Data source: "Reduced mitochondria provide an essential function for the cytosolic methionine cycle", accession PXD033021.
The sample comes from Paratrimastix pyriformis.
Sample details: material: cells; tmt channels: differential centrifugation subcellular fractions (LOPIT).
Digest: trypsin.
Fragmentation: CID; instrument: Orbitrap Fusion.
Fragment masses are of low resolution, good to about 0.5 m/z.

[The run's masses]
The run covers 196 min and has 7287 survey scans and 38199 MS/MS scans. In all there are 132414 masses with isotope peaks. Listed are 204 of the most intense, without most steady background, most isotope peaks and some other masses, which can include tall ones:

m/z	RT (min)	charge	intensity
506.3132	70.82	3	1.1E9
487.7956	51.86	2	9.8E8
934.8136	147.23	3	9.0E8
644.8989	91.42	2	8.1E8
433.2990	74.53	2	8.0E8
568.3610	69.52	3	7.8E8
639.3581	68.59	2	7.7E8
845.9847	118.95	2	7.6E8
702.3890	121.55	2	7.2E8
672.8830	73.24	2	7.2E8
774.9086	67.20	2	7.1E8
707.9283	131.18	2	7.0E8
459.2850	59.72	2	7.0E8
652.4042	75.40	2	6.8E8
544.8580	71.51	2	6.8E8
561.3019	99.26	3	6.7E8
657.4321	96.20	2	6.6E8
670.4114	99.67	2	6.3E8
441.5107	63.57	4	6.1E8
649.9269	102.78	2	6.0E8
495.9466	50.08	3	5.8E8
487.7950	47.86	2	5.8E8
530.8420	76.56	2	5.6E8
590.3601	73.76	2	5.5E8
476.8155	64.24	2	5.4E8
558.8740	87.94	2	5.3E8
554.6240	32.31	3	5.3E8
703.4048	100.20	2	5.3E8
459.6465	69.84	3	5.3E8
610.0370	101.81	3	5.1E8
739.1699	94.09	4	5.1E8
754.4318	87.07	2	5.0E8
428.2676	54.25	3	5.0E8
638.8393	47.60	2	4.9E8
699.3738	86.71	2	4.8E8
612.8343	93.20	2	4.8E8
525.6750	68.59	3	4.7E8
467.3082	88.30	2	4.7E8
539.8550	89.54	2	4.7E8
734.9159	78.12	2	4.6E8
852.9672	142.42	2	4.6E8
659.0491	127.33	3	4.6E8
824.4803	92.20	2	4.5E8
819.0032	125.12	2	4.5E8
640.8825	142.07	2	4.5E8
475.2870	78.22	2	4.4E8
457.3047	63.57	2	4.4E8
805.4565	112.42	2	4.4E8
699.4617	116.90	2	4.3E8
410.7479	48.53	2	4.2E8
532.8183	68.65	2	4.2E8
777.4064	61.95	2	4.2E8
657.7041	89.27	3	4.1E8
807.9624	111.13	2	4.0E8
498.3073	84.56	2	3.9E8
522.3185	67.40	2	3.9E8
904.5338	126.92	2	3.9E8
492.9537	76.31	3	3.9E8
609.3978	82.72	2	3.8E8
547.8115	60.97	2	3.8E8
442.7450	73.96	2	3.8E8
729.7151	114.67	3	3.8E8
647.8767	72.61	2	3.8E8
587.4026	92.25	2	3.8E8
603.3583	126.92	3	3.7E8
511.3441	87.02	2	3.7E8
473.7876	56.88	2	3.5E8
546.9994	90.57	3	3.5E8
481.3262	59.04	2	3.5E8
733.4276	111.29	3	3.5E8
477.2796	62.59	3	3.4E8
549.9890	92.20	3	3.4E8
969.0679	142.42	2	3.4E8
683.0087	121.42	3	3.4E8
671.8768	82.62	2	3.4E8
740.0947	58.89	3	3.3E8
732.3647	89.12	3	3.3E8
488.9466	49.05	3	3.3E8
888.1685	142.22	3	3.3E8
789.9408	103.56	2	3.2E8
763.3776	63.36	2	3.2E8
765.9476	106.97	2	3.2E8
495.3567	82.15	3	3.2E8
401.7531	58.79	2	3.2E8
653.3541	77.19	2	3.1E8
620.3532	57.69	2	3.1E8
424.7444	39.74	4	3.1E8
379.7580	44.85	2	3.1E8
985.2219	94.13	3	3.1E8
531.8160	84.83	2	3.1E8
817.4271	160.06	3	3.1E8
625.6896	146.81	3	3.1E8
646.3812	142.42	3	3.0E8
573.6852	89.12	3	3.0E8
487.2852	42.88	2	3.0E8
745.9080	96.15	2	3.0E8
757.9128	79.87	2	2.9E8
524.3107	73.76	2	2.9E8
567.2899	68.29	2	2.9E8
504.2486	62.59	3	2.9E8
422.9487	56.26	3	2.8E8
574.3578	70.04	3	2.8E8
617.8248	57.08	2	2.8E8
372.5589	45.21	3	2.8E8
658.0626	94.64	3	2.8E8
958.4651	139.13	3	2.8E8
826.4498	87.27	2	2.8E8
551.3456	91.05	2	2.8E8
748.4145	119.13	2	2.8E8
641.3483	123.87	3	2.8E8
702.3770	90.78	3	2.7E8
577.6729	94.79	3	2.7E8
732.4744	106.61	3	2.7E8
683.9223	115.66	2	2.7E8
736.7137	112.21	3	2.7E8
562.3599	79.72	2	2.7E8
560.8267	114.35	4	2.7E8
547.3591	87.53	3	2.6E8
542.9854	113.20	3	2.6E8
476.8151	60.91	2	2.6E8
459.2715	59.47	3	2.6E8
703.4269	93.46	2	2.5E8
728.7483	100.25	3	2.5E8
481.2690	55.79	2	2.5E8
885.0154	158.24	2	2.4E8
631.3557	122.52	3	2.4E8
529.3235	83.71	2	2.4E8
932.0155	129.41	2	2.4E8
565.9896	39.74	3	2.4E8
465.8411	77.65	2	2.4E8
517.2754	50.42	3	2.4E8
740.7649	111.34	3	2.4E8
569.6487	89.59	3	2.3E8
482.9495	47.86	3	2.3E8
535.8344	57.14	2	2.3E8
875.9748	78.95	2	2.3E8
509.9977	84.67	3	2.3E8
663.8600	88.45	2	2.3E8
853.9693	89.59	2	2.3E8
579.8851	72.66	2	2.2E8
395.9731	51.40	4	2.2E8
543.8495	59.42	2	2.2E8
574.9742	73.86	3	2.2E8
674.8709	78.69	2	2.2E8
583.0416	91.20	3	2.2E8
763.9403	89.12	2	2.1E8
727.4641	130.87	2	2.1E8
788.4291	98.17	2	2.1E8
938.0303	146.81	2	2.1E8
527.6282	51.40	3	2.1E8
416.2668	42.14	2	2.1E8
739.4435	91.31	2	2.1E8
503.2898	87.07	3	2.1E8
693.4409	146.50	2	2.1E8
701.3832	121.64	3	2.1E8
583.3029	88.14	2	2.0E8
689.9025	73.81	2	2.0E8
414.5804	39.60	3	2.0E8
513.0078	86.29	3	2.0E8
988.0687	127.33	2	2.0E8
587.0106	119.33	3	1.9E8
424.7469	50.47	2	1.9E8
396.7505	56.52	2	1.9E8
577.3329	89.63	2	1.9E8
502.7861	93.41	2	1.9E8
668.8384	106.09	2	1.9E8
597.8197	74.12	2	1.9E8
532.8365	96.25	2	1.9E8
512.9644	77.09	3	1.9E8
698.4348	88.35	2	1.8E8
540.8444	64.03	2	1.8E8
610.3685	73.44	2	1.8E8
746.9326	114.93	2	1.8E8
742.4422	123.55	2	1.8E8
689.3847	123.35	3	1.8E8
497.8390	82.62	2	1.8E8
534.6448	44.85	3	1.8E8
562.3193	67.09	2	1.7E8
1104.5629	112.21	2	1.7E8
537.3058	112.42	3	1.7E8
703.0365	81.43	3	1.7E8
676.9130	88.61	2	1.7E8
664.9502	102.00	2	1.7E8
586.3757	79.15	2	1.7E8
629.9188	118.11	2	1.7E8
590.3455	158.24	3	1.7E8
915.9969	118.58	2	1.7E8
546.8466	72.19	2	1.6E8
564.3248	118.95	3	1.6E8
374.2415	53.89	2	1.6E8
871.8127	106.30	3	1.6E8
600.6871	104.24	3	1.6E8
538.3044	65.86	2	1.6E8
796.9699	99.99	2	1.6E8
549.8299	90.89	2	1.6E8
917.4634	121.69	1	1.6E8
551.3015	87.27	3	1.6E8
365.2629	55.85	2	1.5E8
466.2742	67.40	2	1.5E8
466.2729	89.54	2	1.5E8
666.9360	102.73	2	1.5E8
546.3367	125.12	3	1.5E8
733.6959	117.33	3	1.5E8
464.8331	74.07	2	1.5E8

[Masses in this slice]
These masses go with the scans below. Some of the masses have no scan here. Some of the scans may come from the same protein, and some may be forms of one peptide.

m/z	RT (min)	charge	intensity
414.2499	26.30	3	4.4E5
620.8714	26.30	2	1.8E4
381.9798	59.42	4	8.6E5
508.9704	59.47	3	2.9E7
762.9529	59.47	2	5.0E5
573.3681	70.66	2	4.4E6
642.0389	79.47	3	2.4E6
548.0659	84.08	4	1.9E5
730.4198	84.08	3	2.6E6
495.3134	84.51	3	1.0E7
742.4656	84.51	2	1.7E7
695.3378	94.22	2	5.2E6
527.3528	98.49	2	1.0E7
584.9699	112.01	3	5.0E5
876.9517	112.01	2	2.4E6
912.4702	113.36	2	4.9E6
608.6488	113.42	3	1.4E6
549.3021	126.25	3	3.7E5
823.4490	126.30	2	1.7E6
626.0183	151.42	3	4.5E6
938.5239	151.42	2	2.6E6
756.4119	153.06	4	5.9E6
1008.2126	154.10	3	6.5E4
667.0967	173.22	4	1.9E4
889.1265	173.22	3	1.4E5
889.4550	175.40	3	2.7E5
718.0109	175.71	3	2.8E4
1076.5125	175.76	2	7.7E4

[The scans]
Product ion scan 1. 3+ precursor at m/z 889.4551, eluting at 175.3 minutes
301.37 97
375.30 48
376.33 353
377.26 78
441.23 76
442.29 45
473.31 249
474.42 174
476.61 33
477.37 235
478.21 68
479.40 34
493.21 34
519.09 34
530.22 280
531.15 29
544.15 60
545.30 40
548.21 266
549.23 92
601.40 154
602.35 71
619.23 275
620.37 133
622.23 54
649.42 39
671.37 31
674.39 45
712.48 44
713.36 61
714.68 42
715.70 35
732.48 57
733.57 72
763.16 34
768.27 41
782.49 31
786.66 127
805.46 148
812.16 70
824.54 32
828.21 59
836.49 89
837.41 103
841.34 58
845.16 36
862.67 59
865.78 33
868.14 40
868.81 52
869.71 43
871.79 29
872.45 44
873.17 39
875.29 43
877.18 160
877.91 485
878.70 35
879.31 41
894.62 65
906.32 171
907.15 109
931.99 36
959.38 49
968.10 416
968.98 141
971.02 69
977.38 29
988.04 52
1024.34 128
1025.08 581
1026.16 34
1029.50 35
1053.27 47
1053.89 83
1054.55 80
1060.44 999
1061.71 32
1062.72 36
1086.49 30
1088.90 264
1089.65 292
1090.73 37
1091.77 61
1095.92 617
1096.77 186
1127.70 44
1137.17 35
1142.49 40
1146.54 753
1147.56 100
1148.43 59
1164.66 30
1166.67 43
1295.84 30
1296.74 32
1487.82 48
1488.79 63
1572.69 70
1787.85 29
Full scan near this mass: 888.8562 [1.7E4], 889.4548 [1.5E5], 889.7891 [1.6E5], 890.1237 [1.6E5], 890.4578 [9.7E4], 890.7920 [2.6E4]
Suggested sequence: (+229.16)-APFEMTPYQ(+0.98)EFTDFLAATK(+229.16)
Certainty: possible, 55%
Other candidates: anything else, possible, 45%
Protein: Small ribosomal subunit protein uS5 (PAPYR_3438, A0ABQ9YN29), if the peptide is right
Assignments:
- b_16(2+), 1060.44
- b_18(2+), 1146.54
- b_17(2+) or y_8, 1095.92
- b_14(2+), 968.10
- y_1, 376.33
- y_4, 619.23
- y_3 or y_8(2+), 548.21
- y_2, 477.37
- b_6, 906.32
- y_4-H2O, 601.40
- b_5, 805.46
- y_4 M+1, 620.37
- b_15(2+), 1024.34
- b_11(2+), 786.66
- b_6 M+1, 907.15
- b_1, 301.37
- y_1 M+1, 377.26
- y_4-H2O M+1, 602.35
- y_2 M+1, 478.21
- b_13(2+), 894.62
- y_5, 732.48
- b_4, 674.39
- b_8, 1166.67
- y_16(2+), 1061.71
- b_9, 1295.84
- b_13, 1787.85

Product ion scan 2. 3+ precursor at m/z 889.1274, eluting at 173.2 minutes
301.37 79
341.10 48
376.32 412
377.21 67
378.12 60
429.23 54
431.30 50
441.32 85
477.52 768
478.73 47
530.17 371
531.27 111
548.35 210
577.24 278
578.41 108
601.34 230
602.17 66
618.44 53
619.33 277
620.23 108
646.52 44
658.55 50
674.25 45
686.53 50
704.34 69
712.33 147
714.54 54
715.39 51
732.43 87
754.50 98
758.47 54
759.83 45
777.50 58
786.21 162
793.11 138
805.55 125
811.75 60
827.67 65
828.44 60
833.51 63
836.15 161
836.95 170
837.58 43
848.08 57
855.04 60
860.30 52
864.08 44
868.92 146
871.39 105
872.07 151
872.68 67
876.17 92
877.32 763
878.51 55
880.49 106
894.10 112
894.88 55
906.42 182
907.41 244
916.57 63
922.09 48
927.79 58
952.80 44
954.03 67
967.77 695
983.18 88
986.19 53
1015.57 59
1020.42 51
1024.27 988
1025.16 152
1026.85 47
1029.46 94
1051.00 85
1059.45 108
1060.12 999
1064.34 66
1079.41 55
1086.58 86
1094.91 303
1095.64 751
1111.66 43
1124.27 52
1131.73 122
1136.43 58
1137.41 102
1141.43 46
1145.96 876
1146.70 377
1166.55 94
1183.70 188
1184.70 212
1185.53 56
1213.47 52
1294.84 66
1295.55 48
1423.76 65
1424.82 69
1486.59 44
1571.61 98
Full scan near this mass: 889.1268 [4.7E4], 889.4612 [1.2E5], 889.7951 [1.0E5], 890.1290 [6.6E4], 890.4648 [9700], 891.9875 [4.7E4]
Suggested sequence: (+229.16)-APFEMTPYQEFTDFLAATK(+229.16)
Certainty: confident, 99%
Protein: Small ribosomal subunit protein uS5 (PAPYR_3438, A0ABQ9YN29)
Assignments:
- b_15(2+), 1024.27
- b_18(2+), 1145.96
- y_2, 477.52
- y_8, 1095.64
- b_14(2+), 967.77
- y_1, 376.32
- b_17(2+), 1094.91
- y_4, 619.33
- y_4-H2O, 601.34
- y_3, 548.35
- b_6, 906.42
- b_11(2+), 786.21
- b_10(2+), 712.33
- b_5, 805.55
- b_13(2+), 894.10
- y_4 M+1, 620.23
- b_16(2+), 1059.45
- y_13(2+), 880.49
- b_8, 1166.55
- y_5, 732.43
- b_10 M+1, 1424.82
- y_1 M+1, 377.21
- y_4-H2O M+1, 602.17
- b_10, 1423.76
- y_5-H2O, 714.54
- y_10(2+), 686.53
- b_4, 674.25

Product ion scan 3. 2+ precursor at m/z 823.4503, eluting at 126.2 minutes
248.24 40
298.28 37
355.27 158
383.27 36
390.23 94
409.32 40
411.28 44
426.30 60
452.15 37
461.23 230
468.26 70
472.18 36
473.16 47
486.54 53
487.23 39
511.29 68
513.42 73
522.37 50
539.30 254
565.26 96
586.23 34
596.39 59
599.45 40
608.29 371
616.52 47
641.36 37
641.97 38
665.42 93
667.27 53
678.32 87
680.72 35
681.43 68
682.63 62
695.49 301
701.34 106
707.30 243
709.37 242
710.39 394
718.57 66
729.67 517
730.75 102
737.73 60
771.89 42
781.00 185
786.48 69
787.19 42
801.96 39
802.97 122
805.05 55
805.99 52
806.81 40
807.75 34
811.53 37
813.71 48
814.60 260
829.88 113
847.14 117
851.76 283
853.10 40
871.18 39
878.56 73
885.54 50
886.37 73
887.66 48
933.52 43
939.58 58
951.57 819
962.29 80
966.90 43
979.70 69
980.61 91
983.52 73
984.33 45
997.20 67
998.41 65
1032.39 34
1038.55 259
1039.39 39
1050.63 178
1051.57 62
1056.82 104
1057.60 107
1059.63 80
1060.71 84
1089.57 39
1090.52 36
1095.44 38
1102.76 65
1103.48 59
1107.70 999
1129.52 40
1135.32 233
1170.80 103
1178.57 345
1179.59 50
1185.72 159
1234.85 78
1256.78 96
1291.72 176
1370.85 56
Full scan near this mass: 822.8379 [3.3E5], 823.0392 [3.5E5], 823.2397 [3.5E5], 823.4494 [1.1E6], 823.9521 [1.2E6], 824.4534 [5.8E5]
Suggested sequence: LLQLAGVEDVFANTR
Certainty: confident, 99%
Protein: Small ribosomal subunit protein uS5 (PAPYR_3438, A0ABQ9YN29)
Assignments:
- y_10, 1107.70
- y_8, 951.57
- y_13(2+), 710.39
- y_5, 608.29
- y_11, 1178.57
- b_7, 695.49
- parent-H2O(2+), 814.60
- b_10, 1038.55
- b_5, 539.30
- y_6, 707.30
- y_4, 461.23
- y_9, 1050.63
- y_12, 1291.72
- b_11, 1185.72
- b_3, 355.27
- b_12, 1256.78
- y_3, 390.23
- b_7-NH3, 678.32
- b_4, 468.26
- y_9 M+1, 1051.57
- b_6, 596.39
- b_9, 939.58
- b_13, 1370.85
- y_11 M+1, 1179.59
- b_5-NH3, 522.37
- y_8-H2O, 933.52
- y_10-H2O, 1089.57
- b_10 M+1, 1039.39

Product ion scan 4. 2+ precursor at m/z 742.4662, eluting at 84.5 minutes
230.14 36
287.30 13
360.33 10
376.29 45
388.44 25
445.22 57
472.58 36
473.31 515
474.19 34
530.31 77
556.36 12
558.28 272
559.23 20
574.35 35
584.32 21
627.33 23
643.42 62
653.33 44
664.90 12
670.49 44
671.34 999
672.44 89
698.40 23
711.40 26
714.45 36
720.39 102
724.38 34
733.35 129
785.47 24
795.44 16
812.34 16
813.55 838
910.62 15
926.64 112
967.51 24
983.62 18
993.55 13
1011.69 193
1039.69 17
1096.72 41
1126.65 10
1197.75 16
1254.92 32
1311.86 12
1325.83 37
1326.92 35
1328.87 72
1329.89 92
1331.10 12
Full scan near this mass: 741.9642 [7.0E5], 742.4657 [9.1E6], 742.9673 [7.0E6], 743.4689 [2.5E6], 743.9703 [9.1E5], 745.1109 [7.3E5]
Suggested sequence: (+229.16)-GTGLIAAPTPK(+229.16)
Certainty: confident, 99%
Protein: Small ribosomal subunit protein uS5 (PAPYR_3438, A0ABQ9YN29)
Assignments:
- y_4 or b_5, 671.34
- y_6, 813.55
- y_2, 473.31
- b_4, 558.28
- b_9, 1011.69
- parent-H2O(2+), 733.35
- y_7, 926.64
- a_4, 530.31
- a_5, 643.42
- b_3, 445.22
- y_1, 376.29
- y_9, 1096.72
- a_6, 714.45
- y_3, 574.35
- y_2 M+1, 474.19
- b_2, 388.44
- a_7, 785.47
- b_4 M+1, 559.23
- b_8, 910.62
- b_9-H2O, 993.55

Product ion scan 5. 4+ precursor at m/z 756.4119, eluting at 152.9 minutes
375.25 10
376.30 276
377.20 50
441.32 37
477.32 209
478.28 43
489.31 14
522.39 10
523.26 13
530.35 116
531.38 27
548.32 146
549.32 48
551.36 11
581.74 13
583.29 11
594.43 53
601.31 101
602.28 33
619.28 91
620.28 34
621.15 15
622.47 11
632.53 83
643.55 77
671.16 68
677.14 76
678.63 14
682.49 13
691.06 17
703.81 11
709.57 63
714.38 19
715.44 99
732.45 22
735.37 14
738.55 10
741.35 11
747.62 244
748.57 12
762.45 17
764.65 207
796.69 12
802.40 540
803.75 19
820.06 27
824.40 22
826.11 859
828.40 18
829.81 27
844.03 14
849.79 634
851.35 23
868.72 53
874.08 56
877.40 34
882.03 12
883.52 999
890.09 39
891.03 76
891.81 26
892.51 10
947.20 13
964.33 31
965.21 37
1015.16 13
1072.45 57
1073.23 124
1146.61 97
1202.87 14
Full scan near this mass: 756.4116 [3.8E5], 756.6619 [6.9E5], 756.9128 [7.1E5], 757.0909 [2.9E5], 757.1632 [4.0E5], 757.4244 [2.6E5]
Relative to scan 2, this peptide measures about 357.26 Da heavier. Recurring here: scan 2's y_1, y_2, y_3, y_4 and y_5. Moved by the same mass, divided by the ion's charge: scan 2's b_10(2+) to 891.03 (b_11(2+) here), b_13(2+) to 1072.45 (b_14(2+) here).
Suggested sequence: (+229.16)-K(+229.16)APFEMTPYQEFTDFLAATK(+229.16)
Certainty: confident, 99%
Protein: Small ribosomal subunit protein uS5 (PAPYR_3438, A0ABQ9YN29)
Assignments:
- b_10(2+), 826.11
- y_1, 376.30
- y_2, 477.32
- y_3, 548.32
- y_3-H2O, 530.35
- y_4-H2O, 601.31
- y_5-NH3, 715.44
- y_4, 619.28
- b_7(2+), 632.53
- b_11(2+), 891.03
- b_14(2+), 1072.45
- y_1 M+1, 377.20
- y_3 M+1, 549.32
- y_2 M+1, 478.28
- y_4 M+1, 620.28
- y_5, 732.45

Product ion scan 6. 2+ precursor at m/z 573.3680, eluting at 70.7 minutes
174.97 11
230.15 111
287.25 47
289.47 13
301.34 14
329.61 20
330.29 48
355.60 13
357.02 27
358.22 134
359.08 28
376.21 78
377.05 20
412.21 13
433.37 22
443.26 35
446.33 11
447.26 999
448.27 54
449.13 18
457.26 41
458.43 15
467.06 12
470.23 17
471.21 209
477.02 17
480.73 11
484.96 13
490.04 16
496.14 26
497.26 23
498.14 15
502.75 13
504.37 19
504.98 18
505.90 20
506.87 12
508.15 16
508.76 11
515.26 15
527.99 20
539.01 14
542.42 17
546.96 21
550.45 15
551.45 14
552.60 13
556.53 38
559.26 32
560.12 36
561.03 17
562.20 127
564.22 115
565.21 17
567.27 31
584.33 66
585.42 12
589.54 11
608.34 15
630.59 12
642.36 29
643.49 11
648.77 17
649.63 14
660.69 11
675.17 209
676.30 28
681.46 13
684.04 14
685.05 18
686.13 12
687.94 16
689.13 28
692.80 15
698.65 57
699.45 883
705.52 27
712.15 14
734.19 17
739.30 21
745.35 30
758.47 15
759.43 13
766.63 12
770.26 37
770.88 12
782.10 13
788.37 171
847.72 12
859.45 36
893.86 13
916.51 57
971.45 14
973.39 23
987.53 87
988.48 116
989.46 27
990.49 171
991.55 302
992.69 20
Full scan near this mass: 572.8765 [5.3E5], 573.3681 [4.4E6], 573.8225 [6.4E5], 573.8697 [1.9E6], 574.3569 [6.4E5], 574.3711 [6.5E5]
Suggested sequence: (+229.16)-GAIIDAK(+229.16)
Certainty: confident, 99%
Protein: Small ribosomal subunit protein uS5 (PAPYR_3438, A0ABQ9YN29)
Assignments:
- y_2, 447.26
- b_5, 699.45
- b_3, 471.21
- y_4, 675.17
- y_5, 788.37
- b_2, 358.22
- y_3, 562.20
- parent-H2O(2+), 564.22
- y_1, 376.21
- b_4, 584.33
- y_2 M+1, 448.27
- a_2, 330.29
- b_1, 287.25
- y_6, 859.45
- a_3, 443.26
- y_4 M+1, 676.30
- y_1 M+1, 377.05
- b_4 M+1, 585.42

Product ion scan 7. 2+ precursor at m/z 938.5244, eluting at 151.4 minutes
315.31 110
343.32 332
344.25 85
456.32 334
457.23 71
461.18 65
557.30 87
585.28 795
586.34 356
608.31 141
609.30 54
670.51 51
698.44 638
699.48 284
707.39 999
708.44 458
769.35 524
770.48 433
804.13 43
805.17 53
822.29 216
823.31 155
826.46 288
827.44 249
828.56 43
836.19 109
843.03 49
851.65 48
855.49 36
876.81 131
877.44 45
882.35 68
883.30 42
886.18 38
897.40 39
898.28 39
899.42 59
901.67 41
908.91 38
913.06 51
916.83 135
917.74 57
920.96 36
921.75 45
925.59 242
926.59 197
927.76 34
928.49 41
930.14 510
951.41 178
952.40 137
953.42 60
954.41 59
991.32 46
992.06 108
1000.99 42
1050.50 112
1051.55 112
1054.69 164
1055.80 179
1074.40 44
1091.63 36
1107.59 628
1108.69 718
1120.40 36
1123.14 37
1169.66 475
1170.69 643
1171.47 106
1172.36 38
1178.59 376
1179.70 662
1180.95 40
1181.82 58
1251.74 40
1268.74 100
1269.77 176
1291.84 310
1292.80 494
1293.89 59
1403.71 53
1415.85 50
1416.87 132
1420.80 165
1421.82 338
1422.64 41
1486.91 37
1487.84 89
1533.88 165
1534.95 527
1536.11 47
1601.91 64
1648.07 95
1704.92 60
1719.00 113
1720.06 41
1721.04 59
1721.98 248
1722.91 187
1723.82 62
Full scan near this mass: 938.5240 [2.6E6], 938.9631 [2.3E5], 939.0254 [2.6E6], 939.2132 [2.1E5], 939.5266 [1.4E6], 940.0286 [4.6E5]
Against scan 3, this peptide measures about 230.15 Da heavier. The peaks in common include that scan's y_4, y_5, y_6, y_8, y_9, y_10, y_11 and y_12. Shifted by that mass: scan 3's b_3 to 585.28, b_4 to 698.44, b_5 to 769.35, b_6 to 826.46, b_7 to 925.59.
Suggested sequence: (+229.16)-LLQ(+0.98)LAGVEDVFANTR
Certainty: confident, 99%
Protein: Small ribosomal subunit protein uS5 (PAPYR_3438, A0ABQ9YN29)
Assignments:
- y_6, 707.39
- b_3, 585.28
- b_4, 698.44
- y_10, 1107.59
- b_5, 769.35
- b_9, 1169.66
- y_6 M+1, 708.44
- y_11, 1178.59
- b_3 M+1, 586.34
- b_2, 456.32
- b_1, 343.32
- y_12, 1291.84
- b_6, 826.46
- b_4 M+1, 699.48
- b_7, 925.59
- y_7, 822.29
- y_8, 951.41
- y_13, 1420.80
- y_14, 1533.88
- b_8, 1054.69
- y_5, 608.31
- y_8 M+1, 952.40
- y_9, 1050.50
- a_1, 315.31
- b_10, 1268.74
- a_3, 557.30
- b_2 M+1, 457.23
- y_4, 461.18
- y_5 M+1, 609.30
- y_13-NH3, 1403.71
- a_4, 670.51
- b_11, 1415.85
- b_10-NH3, 1251.74
- b_12, 1486.91

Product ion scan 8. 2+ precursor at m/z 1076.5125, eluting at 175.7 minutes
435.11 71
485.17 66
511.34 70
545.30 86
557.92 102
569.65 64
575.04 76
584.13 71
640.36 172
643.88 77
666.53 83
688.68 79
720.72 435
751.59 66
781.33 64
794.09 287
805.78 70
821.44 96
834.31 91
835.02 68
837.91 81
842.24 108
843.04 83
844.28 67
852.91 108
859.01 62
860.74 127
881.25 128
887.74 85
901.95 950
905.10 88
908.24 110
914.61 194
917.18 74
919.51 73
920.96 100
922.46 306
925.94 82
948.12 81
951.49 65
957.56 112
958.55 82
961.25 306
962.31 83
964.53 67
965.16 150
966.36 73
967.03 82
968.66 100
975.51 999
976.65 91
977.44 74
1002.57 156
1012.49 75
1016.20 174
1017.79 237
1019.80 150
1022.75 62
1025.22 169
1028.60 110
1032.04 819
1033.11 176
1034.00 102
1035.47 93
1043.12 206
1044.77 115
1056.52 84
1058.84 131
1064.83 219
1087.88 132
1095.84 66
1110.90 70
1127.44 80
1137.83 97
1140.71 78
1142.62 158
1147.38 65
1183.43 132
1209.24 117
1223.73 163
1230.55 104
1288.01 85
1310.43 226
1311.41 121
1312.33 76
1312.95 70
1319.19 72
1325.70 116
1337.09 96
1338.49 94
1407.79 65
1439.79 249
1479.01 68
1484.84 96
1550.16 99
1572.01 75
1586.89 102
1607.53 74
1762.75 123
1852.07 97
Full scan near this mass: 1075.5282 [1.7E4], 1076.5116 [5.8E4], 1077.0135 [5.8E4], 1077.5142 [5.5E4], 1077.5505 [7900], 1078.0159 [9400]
Suggested sequence: (+229.16)-APFEM(+15.99)TPYQEFTDFLA
Certainty: probable, 90%
Protein: Small ribosomal subunit protein uS5 (PAPYR_3438, A0ABQ9YN29)
Assignments:
- b_6, 922.46
- b_10, 1439.79
- b_7, 1019.80
- y_7, 842.24
- y_10, 1230.55
- b_11, 1586.89
- y_15, 1852.07
- b_5, 821.44
- b_3, 545.30

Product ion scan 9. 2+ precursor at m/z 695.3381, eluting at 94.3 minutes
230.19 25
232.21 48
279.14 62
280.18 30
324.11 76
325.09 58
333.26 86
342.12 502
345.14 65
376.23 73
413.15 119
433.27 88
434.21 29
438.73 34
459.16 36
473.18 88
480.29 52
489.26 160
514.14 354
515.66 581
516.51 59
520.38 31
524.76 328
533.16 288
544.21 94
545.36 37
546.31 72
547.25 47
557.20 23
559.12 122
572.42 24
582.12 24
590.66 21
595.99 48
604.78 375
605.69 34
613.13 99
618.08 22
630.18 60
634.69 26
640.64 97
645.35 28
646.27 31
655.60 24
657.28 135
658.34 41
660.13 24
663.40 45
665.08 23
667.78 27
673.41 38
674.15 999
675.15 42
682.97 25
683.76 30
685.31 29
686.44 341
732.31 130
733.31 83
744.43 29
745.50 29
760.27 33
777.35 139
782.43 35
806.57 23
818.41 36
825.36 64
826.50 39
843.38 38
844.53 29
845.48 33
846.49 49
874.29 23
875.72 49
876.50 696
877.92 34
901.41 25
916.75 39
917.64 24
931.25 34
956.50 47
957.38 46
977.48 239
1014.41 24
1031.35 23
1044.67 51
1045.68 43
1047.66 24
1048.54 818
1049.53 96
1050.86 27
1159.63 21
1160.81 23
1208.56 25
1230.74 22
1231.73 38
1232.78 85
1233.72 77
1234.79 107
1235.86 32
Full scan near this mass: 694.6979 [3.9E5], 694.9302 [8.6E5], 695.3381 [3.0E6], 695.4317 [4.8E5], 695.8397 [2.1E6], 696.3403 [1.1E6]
Suggested sequence: (+229.16)-TQGNFVTAC(+57.02)Y
Certainty: confident, 99%
Protein: Small ribosomal subunit protein uS5 (PAPYR_3438, A0ABQ9YN29)
Assignments:
- b_8, 1048.54
- b_6, 876.50
- y_2, 342.12
- y_4, 514.14
- parent-H2O(2+), 686.44
- b_7, 977.48
- b_5, 777.35
- y_3, 413.15
- y_5, 613.13
- b_8 M+1, 1049.53
- y_2-H2O, 324.11
- b_2, 459.16
- b_9, 1208.56
- y_7, 874.29

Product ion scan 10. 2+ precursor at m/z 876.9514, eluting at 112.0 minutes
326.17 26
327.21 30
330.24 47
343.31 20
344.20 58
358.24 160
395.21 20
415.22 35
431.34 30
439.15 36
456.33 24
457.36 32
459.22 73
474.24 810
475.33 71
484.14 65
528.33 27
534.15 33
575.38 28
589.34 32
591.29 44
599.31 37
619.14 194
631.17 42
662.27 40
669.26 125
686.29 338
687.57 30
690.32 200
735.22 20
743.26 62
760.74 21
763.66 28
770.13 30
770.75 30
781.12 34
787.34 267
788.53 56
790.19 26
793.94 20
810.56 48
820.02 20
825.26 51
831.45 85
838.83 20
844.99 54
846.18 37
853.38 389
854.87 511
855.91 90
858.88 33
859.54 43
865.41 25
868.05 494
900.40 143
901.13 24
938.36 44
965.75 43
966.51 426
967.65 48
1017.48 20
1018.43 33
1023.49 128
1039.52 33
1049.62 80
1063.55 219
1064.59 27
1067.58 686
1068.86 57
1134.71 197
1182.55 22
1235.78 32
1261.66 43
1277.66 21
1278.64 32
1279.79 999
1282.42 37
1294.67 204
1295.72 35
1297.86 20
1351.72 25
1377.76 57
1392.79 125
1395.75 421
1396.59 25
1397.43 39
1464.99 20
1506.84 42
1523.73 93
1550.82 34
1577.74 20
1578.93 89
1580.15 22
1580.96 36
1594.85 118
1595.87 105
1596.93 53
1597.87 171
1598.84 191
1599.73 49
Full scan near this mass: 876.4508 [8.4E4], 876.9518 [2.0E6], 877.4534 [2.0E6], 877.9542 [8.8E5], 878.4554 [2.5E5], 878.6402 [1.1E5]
Suggested sequence: (+229.16)-QTC(+57.02)AYLTPDLWR
Certainty: confident, 99%
Protein: Small ribosomal subunit protein uS5 (PAPYR_3438, A0ABQ9YN29)
Assignments:
- b_9, 1279.79
- y_3, 474.24
- b_7, 1067.58
- parent-H2O(2+), 868.05
- b_6, 966.51
- y_11, 1395.75
- b_5, 853.38
- y_5, 686.29
- y_6, 787.34
- y_8, 1063.55
- y_10, 1294.67
- b_4, 690.32
- y_9, 1134.71
- b_3, 619.14
- b_1, 358.24
- y_7, 900.40
- y_5-NH3, 669.26
- b_10, 1392.79
- b_11, 1578.93
- b_7-H2O, 1049.62
- b_2, 459.22
- y_3 M+1, 475.33
- y_2-NH3, 344.20
- y_11-H2O, 1377.76
- y_6 M+1, 788.53
- b_6 M+1, 967.65
- a_1, 330.24
- a_3, 591.29
- b_9-H2O, 1261.66
- a_4, 662.27
- y_10 M+1, 1295.72
- a_11, 1550.82
- y_4, 589.34
- a_2, 431.34
- y_8 M+1, 1064.59
- y_11 M+1, 1396.59
- y_3-H2O, 456.33
- y_10-NH3, 1277.66
- y_2-H2O, 343.31

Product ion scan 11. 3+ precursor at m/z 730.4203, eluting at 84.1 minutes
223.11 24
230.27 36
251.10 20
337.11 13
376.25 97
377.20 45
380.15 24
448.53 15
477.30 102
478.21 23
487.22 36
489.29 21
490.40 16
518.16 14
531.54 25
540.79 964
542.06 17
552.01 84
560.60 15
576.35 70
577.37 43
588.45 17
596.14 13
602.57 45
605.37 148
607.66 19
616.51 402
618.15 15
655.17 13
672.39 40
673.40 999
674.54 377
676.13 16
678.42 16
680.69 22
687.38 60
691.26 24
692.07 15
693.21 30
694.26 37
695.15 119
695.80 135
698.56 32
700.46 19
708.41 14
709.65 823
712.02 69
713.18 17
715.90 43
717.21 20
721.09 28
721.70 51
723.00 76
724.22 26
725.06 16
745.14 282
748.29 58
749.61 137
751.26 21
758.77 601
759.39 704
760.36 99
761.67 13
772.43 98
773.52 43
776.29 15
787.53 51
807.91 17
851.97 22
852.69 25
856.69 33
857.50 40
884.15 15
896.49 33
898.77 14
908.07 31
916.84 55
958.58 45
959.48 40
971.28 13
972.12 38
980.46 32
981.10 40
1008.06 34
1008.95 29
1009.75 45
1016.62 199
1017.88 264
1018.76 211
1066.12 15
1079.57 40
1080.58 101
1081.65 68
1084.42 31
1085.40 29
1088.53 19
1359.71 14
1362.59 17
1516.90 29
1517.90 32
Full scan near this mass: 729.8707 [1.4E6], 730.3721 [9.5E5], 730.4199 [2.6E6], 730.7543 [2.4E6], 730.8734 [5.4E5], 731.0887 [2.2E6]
Suggested sequence: (+229.16)-QEEEK(+229.16)EWVPVTK(+229.16)
Certainty: confident, 99%
Protein: Small ribosomal subunit protein uS5 (PAPYR_3438, A0ABQ9YN29)
Assignments:
- y_4, 673.40
- b_7(2+), 709.65
- b_8(2+), 759.39
- b_6(2+), 616.51
- y_4 M+1, 674.54
- b_4, 745.14
- y_2, 477.30
- y_5, 772.43
- y_1, 376.25
- b_5(2+), 552.01
- y_8(2+), 723.00
- y_3, 576.35
- y_9(2+), 787.53
- y_6, 958.58
- y_5 M+1, 773.52
- b_2, 487.22
- b_8 M+1, 1517.90
- b_8, 1516.90
- y_2 M+1, 478.21
- y_10(2+), 851.97

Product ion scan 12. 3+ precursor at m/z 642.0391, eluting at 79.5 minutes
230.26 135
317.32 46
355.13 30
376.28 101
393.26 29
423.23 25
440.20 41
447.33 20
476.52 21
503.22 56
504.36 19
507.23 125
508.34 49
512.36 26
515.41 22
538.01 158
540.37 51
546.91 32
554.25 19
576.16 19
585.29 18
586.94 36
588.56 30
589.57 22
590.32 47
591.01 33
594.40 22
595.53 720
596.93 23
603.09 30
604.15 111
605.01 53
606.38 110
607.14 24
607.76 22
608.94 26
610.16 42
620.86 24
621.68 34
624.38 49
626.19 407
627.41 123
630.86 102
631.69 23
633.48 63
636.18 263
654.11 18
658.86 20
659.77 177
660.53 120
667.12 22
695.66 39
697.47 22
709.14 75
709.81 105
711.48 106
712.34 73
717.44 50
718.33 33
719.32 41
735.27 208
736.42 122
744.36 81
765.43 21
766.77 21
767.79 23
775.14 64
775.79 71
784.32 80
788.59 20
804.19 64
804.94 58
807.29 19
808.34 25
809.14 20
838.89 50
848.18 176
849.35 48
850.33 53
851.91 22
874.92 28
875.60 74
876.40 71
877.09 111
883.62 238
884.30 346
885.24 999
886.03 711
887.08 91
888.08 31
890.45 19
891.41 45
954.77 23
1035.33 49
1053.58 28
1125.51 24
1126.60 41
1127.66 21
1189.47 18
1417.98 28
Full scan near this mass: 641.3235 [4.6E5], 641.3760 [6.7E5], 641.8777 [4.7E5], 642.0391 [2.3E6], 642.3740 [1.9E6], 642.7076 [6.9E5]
Suggested sequence: (+229.16)-SGETLK(+229.16)DEVMK(+229.16)
Certainty: confident, 99%
Protein: Small ribosomal subunit protein uS5 (PAPYR_3438, A0ABQ9YN29)
Assignments:
- b_7(2+), 595.53
- parent-H2O(3+), 636.18
- y_4, 735.27
- b_8(2+), 659.77
- b_6(2+), 538.01
- y_2, 507.23
- y_4 M+1, 736.42
- b_4, 604.15
- y_3, 606.38
- y_8(2+), 711.48
- b_9(2+), 709.81
- y_1, 376.28
- b_3, 503.22
- y_5, 850.33
- b_4 M+1, 605.01
- y_2 M+1, 508.34
- b_1, 317.32
- b_3 M+1, 504.36

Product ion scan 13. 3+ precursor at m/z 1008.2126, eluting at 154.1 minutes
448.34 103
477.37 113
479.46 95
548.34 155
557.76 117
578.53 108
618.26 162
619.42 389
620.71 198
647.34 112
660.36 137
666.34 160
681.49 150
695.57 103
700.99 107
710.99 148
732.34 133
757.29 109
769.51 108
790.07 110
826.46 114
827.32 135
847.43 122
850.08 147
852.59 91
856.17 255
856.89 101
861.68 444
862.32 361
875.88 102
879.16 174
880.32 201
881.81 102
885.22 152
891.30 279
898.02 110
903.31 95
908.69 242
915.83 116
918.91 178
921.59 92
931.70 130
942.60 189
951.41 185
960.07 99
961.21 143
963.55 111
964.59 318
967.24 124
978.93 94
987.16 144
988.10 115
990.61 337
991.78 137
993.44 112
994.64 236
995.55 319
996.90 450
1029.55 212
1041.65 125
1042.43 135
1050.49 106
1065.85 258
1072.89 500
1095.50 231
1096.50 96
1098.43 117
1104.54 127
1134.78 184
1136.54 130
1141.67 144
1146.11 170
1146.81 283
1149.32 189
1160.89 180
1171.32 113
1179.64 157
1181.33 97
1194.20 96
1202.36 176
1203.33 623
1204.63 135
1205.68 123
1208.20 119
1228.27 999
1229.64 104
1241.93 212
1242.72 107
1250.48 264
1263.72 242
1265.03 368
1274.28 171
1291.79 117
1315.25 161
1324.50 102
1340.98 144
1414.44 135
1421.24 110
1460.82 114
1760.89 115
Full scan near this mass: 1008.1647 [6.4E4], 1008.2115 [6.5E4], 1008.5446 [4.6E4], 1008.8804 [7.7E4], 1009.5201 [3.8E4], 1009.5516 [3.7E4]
The same neutral mass as scan 5, in a different charge state. Recurring here: scan 5's b_10(2+), b_11(2+), b_14(2+), y_2, y_3, y_4 and y_5.
Suggested sequence: (+229.16)-K(+229.16)APFEMTPYQEFTDFLAATK(+229.16)
Certainty: confident, 99%
Protein: Small ribosomal subunit protein uS5 (PAPYR_3438, A0ABQ9YN29)
Assignments:
- b_14(2+), 1072.89
- y_15(2+), 996.90
- y_4, 619.42
- b_18-H2O(2+) or b_18-NH3(2+), 1265.03
- b_12(2+), 964.59
- b_11(2+), 891.30
- b_7, 1263.72
- y_7, 994.64
- y_8, 1095.50
- y_17(2+) or a_6, 1134.78
- b_15(2+), 1146.11
- y_3, 548.34
- y_5, 732.34
- b_10(2+), 826.46
- y_2, 477.37
- b_19(2+), 1324.50
- y_8 M+1, 1096.50

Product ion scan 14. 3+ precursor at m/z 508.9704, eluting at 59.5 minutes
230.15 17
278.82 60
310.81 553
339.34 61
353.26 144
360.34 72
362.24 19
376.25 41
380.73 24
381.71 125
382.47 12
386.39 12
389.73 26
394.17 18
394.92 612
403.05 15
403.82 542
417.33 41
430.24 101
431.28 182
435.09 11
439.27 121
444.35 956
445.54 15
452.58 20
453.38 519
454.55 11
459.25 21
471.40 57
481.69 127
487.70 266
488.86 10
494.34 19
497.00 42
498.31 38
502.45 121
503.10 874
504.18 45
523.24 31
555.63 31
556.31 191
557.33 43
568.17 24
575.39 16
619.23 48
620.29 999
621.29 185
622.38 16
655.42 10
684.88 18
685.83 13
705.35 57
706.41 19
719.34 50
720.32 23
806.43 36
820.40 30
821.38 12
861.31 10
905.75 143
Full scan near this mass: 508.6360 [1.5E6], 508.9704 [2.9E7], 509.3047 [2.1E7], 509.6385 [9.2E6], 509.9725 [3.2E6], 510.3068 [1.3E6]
Suggested sequence: (+229.16)-LGAPHTVPM(+15.99)K(+229.16)
Certainty: confident, 99%
Protein: Small ribosomal subunit protein uS5 (PAPYR_3438, A0ABQ9YN29)
Assignments:
- y_3, 620.29
- b_7-H2O(2+), 444.35
- parent-H2O(3+), 503.10
- y_9(3+) or b_6-H2O(2+), 394.92
- y_3(2+), 310.81
- b_6(2+), 403.82
- b_7(2+), 453.38
- y_3 M+1, 621.29
- b_5(2+), 353.26
- y_4(2+), 360.34
- b_5, 705.35
- b_3, 471.40
- y_4, 719.34
- y_1, 376.25
- b_6, 806.43
- y_2, 523.24
- y_5, 820.40
- b_4, 568.17
- y_4 M+1, 720.32
- b_5 M+1, 706.41
- y_5 M+1, 821.38

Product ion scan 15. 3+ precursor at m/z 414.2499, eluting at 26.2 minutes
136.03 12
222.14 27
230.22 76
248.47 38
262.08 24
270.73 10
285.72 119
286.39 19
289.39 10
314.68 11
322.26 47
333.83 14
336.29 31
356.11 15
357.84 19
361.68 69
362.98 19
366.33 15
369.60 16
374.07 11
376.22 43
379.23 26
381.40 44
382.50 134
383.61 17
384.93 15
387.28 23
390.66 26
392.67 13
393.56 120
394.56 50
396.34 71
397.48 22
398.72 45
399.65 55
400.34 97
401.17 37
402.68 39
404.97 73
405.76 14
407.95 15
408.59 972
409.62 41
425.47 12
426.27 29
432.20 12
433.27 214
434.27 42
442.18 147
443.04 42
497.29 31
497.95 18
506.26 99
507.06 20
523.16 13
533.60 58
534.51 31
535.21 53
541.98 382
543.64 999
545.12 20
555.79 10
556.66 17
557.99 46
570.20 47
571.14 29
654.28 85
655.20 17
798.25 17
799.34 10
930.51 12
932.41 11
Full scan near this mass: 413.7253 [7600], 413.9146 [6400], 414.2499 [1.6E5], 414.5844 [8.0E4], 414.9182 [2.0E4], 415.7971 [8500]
Suggested sequence: (+229.16)-GRPMHGK(+229.16)
Certainty: probable, 95%
Protein: Small ribosomal subunit protein uS5 (PAPYR_3438, A0ABQ9YN29)
Assignments:
- parent-H2O(3+), 408.59
- y_2, 433.27
- y_3(2+), 285.72
- b_4-NH3, 654.28
- b_5(2+), 404.97
- y_5(2+), 399.65
- y_3, 570.20
- y_1, 376.22
- y_2 M+1, 434.27
- b_4(2+), 336.29
- b_2-NH3, 426.27
- b_2(2+), 222.14
- b_4-NH3 M+1, 655.20

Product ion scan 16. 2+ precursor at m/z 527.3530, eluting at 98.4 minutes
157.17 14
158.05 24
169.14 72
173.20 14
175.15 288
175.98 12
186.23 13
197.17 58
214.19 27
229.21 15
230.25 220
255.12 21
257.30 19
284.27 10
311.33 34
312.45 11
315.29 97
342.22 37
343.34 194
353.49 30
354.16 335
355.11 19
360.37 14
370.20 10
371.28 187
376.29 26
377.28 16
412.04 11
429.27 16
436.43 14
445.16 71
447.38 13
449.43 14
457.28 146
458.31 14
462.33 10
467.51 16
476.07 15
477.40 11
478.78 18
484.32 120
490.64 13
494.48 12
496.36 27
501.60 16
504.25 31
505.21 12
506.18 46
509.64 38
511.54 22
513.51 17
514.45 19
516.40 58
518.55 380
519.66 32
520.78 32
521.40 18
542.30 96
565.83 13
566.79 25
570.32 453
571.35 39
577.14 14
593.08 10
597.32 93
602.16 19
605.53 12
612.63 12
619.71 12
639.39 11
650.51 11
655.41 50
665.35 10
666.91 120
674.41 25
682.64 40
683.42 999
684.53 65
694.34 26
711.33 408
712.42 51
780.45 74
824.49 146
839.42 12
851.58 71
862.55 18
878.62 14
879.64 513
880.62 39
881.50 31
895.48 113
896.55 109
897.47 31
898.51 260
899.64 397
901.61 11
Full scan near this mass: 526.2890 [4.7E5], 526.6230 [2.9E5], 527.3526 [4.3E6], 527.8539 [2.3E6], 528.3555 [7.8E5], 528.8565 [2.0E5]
Suggested sequence: (+229.16)-LNIIPVR
Certainty: confident, 99%
Protein: Small ribosomal subunit protein uS5 (PAPYR_3438, A0ABQ9YN29)
Assignments:
- b_4, 683.42
- b_6, 879.64
- b_3, 570.32
- y_6, 711.33
- parent-H2O(2+), 518.55
- y_3-NH3, 354.16
- y_1, 175.15
- b_1, 343.34
- y_3, 371.28
- b_2, 457.28
- y_4, 484.32
- a_1, 315.29
- a_3, 542.30
- y_5, 597.32
- b_5, 780.45
- a_6, 851.58
- b_4 M+1, 684.53
- y_6 M+1, 712.42
- a_4, 655.41
- b_3 M+1, 571.35
- b_6 M+1, 880.62
- y_6-NH3, 694.34
- y_1-NH3, 158.05
- y_3-NH3 M+1, 355.11
- b_2 M+1, 458.31

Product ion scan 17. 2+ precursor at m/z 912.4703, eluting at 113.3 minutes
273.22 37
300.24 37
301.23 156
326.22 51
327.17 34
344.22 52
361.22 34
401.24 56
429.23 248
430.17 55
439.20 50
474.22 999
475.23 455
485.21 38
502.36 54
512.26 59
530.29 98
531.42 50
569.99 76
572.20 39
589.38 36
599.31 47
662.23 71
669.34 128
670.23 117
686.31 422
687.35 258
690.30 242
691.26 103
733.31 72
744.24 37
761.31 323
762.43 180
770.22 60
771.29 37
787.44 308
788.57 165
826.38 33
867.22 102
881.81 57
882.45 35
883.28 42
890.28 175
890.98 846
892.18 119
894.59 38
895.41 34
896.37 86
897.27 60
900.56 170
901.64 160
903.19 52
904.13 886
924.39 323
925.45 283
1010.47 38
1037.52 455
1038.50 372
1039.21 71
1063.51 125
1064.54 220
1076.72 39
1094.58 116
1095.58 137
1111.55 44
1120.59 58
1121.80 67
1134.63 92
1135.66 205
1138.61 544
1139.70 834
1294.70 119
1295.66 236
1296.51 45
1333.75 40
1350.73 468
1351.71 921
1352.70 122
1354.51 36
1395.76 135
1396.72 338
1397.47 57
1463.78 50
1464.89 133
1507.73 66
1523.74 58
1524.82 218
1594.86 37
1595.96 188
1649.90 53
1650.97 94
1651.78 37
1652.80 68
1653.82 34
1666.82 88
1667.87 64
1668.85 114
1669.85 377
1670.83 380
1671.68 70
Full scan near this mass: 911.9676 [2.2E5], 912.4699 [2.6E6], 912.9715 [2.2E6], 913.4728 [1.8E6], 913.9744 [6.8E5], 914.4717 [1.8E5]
Compared with scan 10, this peptide measures about 71.04 Da heavier. Recurring here: that scan's y_4, y_5, y_6, y_7, y_8, y_9, y_10 and y_11. Shifted by that mass: scan 10's b_1 to 429.23 (b_2 here), b_2 to 530.29 (b_3 here), b_3 to 690.30 (b_4 here), b_4 to 761.31 (b_5 here), b_5 to 924.39 (b_6 here).
Suggested sequence: (+229.16)-AQTC(+57.02)AYLTPDLWR
Certainty: confident, 99%
Protein: Small ribosomal subunit protein uS5 (PAPYR_3438, A0ABQ9YN29)
Assignments:
- y_3, 474.22
- b_8, 1138.61
- b_10, 1350.73
- b_7, 1037.52
- y_5, 686.31
- b_7 M+1, 1038.50
- b_5, 761.31
- b_6, 924.39
- y_6, 787.44
- b_2, 429.23
- b_4, 690.30
- b_5 M+1, 762.43
- y_7, 900.56
- y_6 M+1, 788.57
- b_1, 301.23
- y_11, 1395.76
- y_5-NH3, 669.34
- y_8, 1063.51
- y_10, 1294.70
- b_4 M+1, 691.26
- b_3, 530.29
- y_9, 1134.63
- a_6, 896.37
- a_5, 733.31
- a_4, 662.23
- b_3-H2O, 512.26
- b_8-H2O, 1120.59
- y_12, 1523.74
- a_2, 401.24
- b_2 M+1, 430.17
- a_3, 502.36
- b_12, 1649.90
- y_2-NH3, 344.22
- b_11, 1463.78
- y_4-NH3, 572.20
- a_1, 273.22
- b_5-NH3, 744.24
- y_4, 589.38
- y_7-H2O, 882.45
- y_2, 361.22

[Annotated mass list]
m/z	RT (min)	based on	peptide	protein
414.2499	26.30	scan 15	(+229.16)-GRPMHGK(+229.16)	Small ribosomal subunit protein uS5 (A0ABQ9YN29)
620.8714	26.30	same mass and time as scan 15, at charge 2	(+229.16)-GRPMHGK(+229.16)	Small ribosomal subunit protein uS5 (A0ABQ9YN29)
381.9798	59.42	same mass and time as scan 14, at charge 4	(+229.16)-LGAPHTVPM(+15.99)K(+229.16)	Small ribosomal subunit protein uS5 (A0ABQ9YN29)
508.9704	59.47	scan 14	(+229.16)-LGAPHTVPM(+15.99)K(+229.16)	Small ribosomal subunit protein uS5 (A0ABQ9YN29)
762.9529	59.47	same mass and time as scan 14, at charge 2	(+229.16)-LGAPHTVPM(+15.99)K(+229.16)	Small ribosomal subunit protein uS5 (A0ABQ9YN29)
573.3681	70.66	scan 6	(+229.16)-GAIIDAK(+229.16)	Small ribosomal subunit protein uS5 (A0ABQ9YN29)
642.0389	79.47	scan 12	(+229.16)-SGETLK(+229.16)DEVMK(+229.16)	Small ribosomal subunit protein uS5 (A0ABQ9YN29)
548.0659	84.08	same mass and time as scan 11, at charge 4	(+229.16)-QEEEK(+229.16)EWVPVTK(+229.16)	Small ribosomal subunit protein uS5 (A0ABQ9YN29)
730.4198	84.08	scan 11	(+229.16)-QEEEK(+229.16)EWVPVTK(+229.16)	Small ribosomal subunit protein uS5 (A0ABQ9YN29)
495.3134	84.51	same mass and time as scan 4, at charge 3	(+229.16)-GTGLIAAPTPK(+229.16)	Small ribosomal subunit protein uS5 (A0ABQ9YN29)
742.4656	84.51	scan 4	(+229.16)-GTGLIAAPTPK(+229.16)	Small ribosomal subunit protein uS5 (A0ABQ9YN29)
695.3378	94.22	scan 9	(+229.16)-TQGNFVTAC(+57.02)Y	Small ribosomal subunit protein uS5 (A0ABQ9YN29)
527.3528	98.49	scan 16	(+229.16)-LNIIPVR	Small ribosomal subunit protein uS5 (A0ABQ9YN29)
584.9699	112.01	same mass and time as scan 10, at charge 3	(+229.16)-QTC(+57.02)AYLTPDLWR	Small ribosomal subunit protein uS5 (A0ABQ9YN29)
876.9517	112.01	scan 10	(+229.16)-QTC(+57.02)AYLTPDLWR	Small ribosomal subunit protein uS5 (A0ABQ9YN29)
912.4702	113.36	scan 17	(+229.16)-AQTC(+57.02)AYLTPDLWR	Small ribosomal subunit protein uS5 (A0ABQ9YN29)
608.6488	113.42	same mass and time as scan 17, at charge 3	(+229.16)-AQTC(+57.02)AYLTPDLWR	Small ribosomal subunit protein uS5 (A0ABQ9YN29)
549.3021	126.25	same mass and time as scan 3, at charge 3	LLQLAGVEDVFANTR	Small ribosomal subunit protein uS5 (A0ABQ9YN29)
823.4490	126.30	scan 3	LLQLAGVEDVFANTR	Small ribosomal subunit protein uS5 (A0ABQ9YN29)
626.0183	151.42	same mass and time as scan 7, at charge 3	(+229.16)-LLQ(+0.98)LAGVEDVFANTR	Small ribosomal subunit protein uS5 (A0ABQ9YN29)
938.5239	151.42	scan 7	(+229.16)-LLQ(+0.98)LAGVEDVFANTR	Small ribosomal subunit protein uS5 (A0ABQ9YN29)
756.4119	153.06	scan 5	(+229.16)-K(+229.16)APFEMTPYQEFTDFLAATK(+229.16)	Small ribosomal subunit protein uS5 (A0ABQ9YN29)
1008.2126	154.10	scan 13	(+229.16)-K(+229.16)APFEMTPYQEFTDFLAATK(+229.16)	Small ribosomal subunit protein uS5 (A0ABQ9YN29)
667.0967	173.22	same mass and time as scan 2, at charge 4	(+229.16)-APFEMTPYQEFTDFLAATK(+229.16)	Small ribosomal subunit protein uS5 (A0ABQ9YN29)
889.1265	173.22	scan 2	(+229.16)-APFEMTPYQEFTDFLAATK(+229.16)	Small ribosomal subunit protein uS5 (A0ABQ9YN29)
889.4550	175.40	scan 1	(+229.16)-APFEMTPYQ(+0.98)EFTDFLAATK(+229.16) (uncertain)	Small ribosomal subunit protein uS5 (A0ABQ9YN29), if the peptide is right
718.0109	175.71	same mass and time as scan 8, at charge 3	(+229.16)-APFEM(+15.99)TPYQEFTDFLA	Small ribosomal subunit protein uS5 (A0ABQ9YN29)
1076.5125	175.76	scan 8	(+229.16)-APFEM(+15.99)TPYQEFTDFLA	Small ribosomal subunit protein uS5 (A0ABQ9YN29)

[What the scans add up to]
- Scans 2, 3, 4, 5, 6, 7, 8, 9, 10, 11, 12, 13, 14, 15, 16 and 17: 14 peptides of Small ribosomal subunit protein uS5 (PAPYR_3438, A0ABQ9YN29). These scans cover residues 27-33, 44-55, 89-99, 144-157, 165-174, 192-202, 204-218, 223-232 and 236-268 of its 270 residues. Scan 1 may belong here too.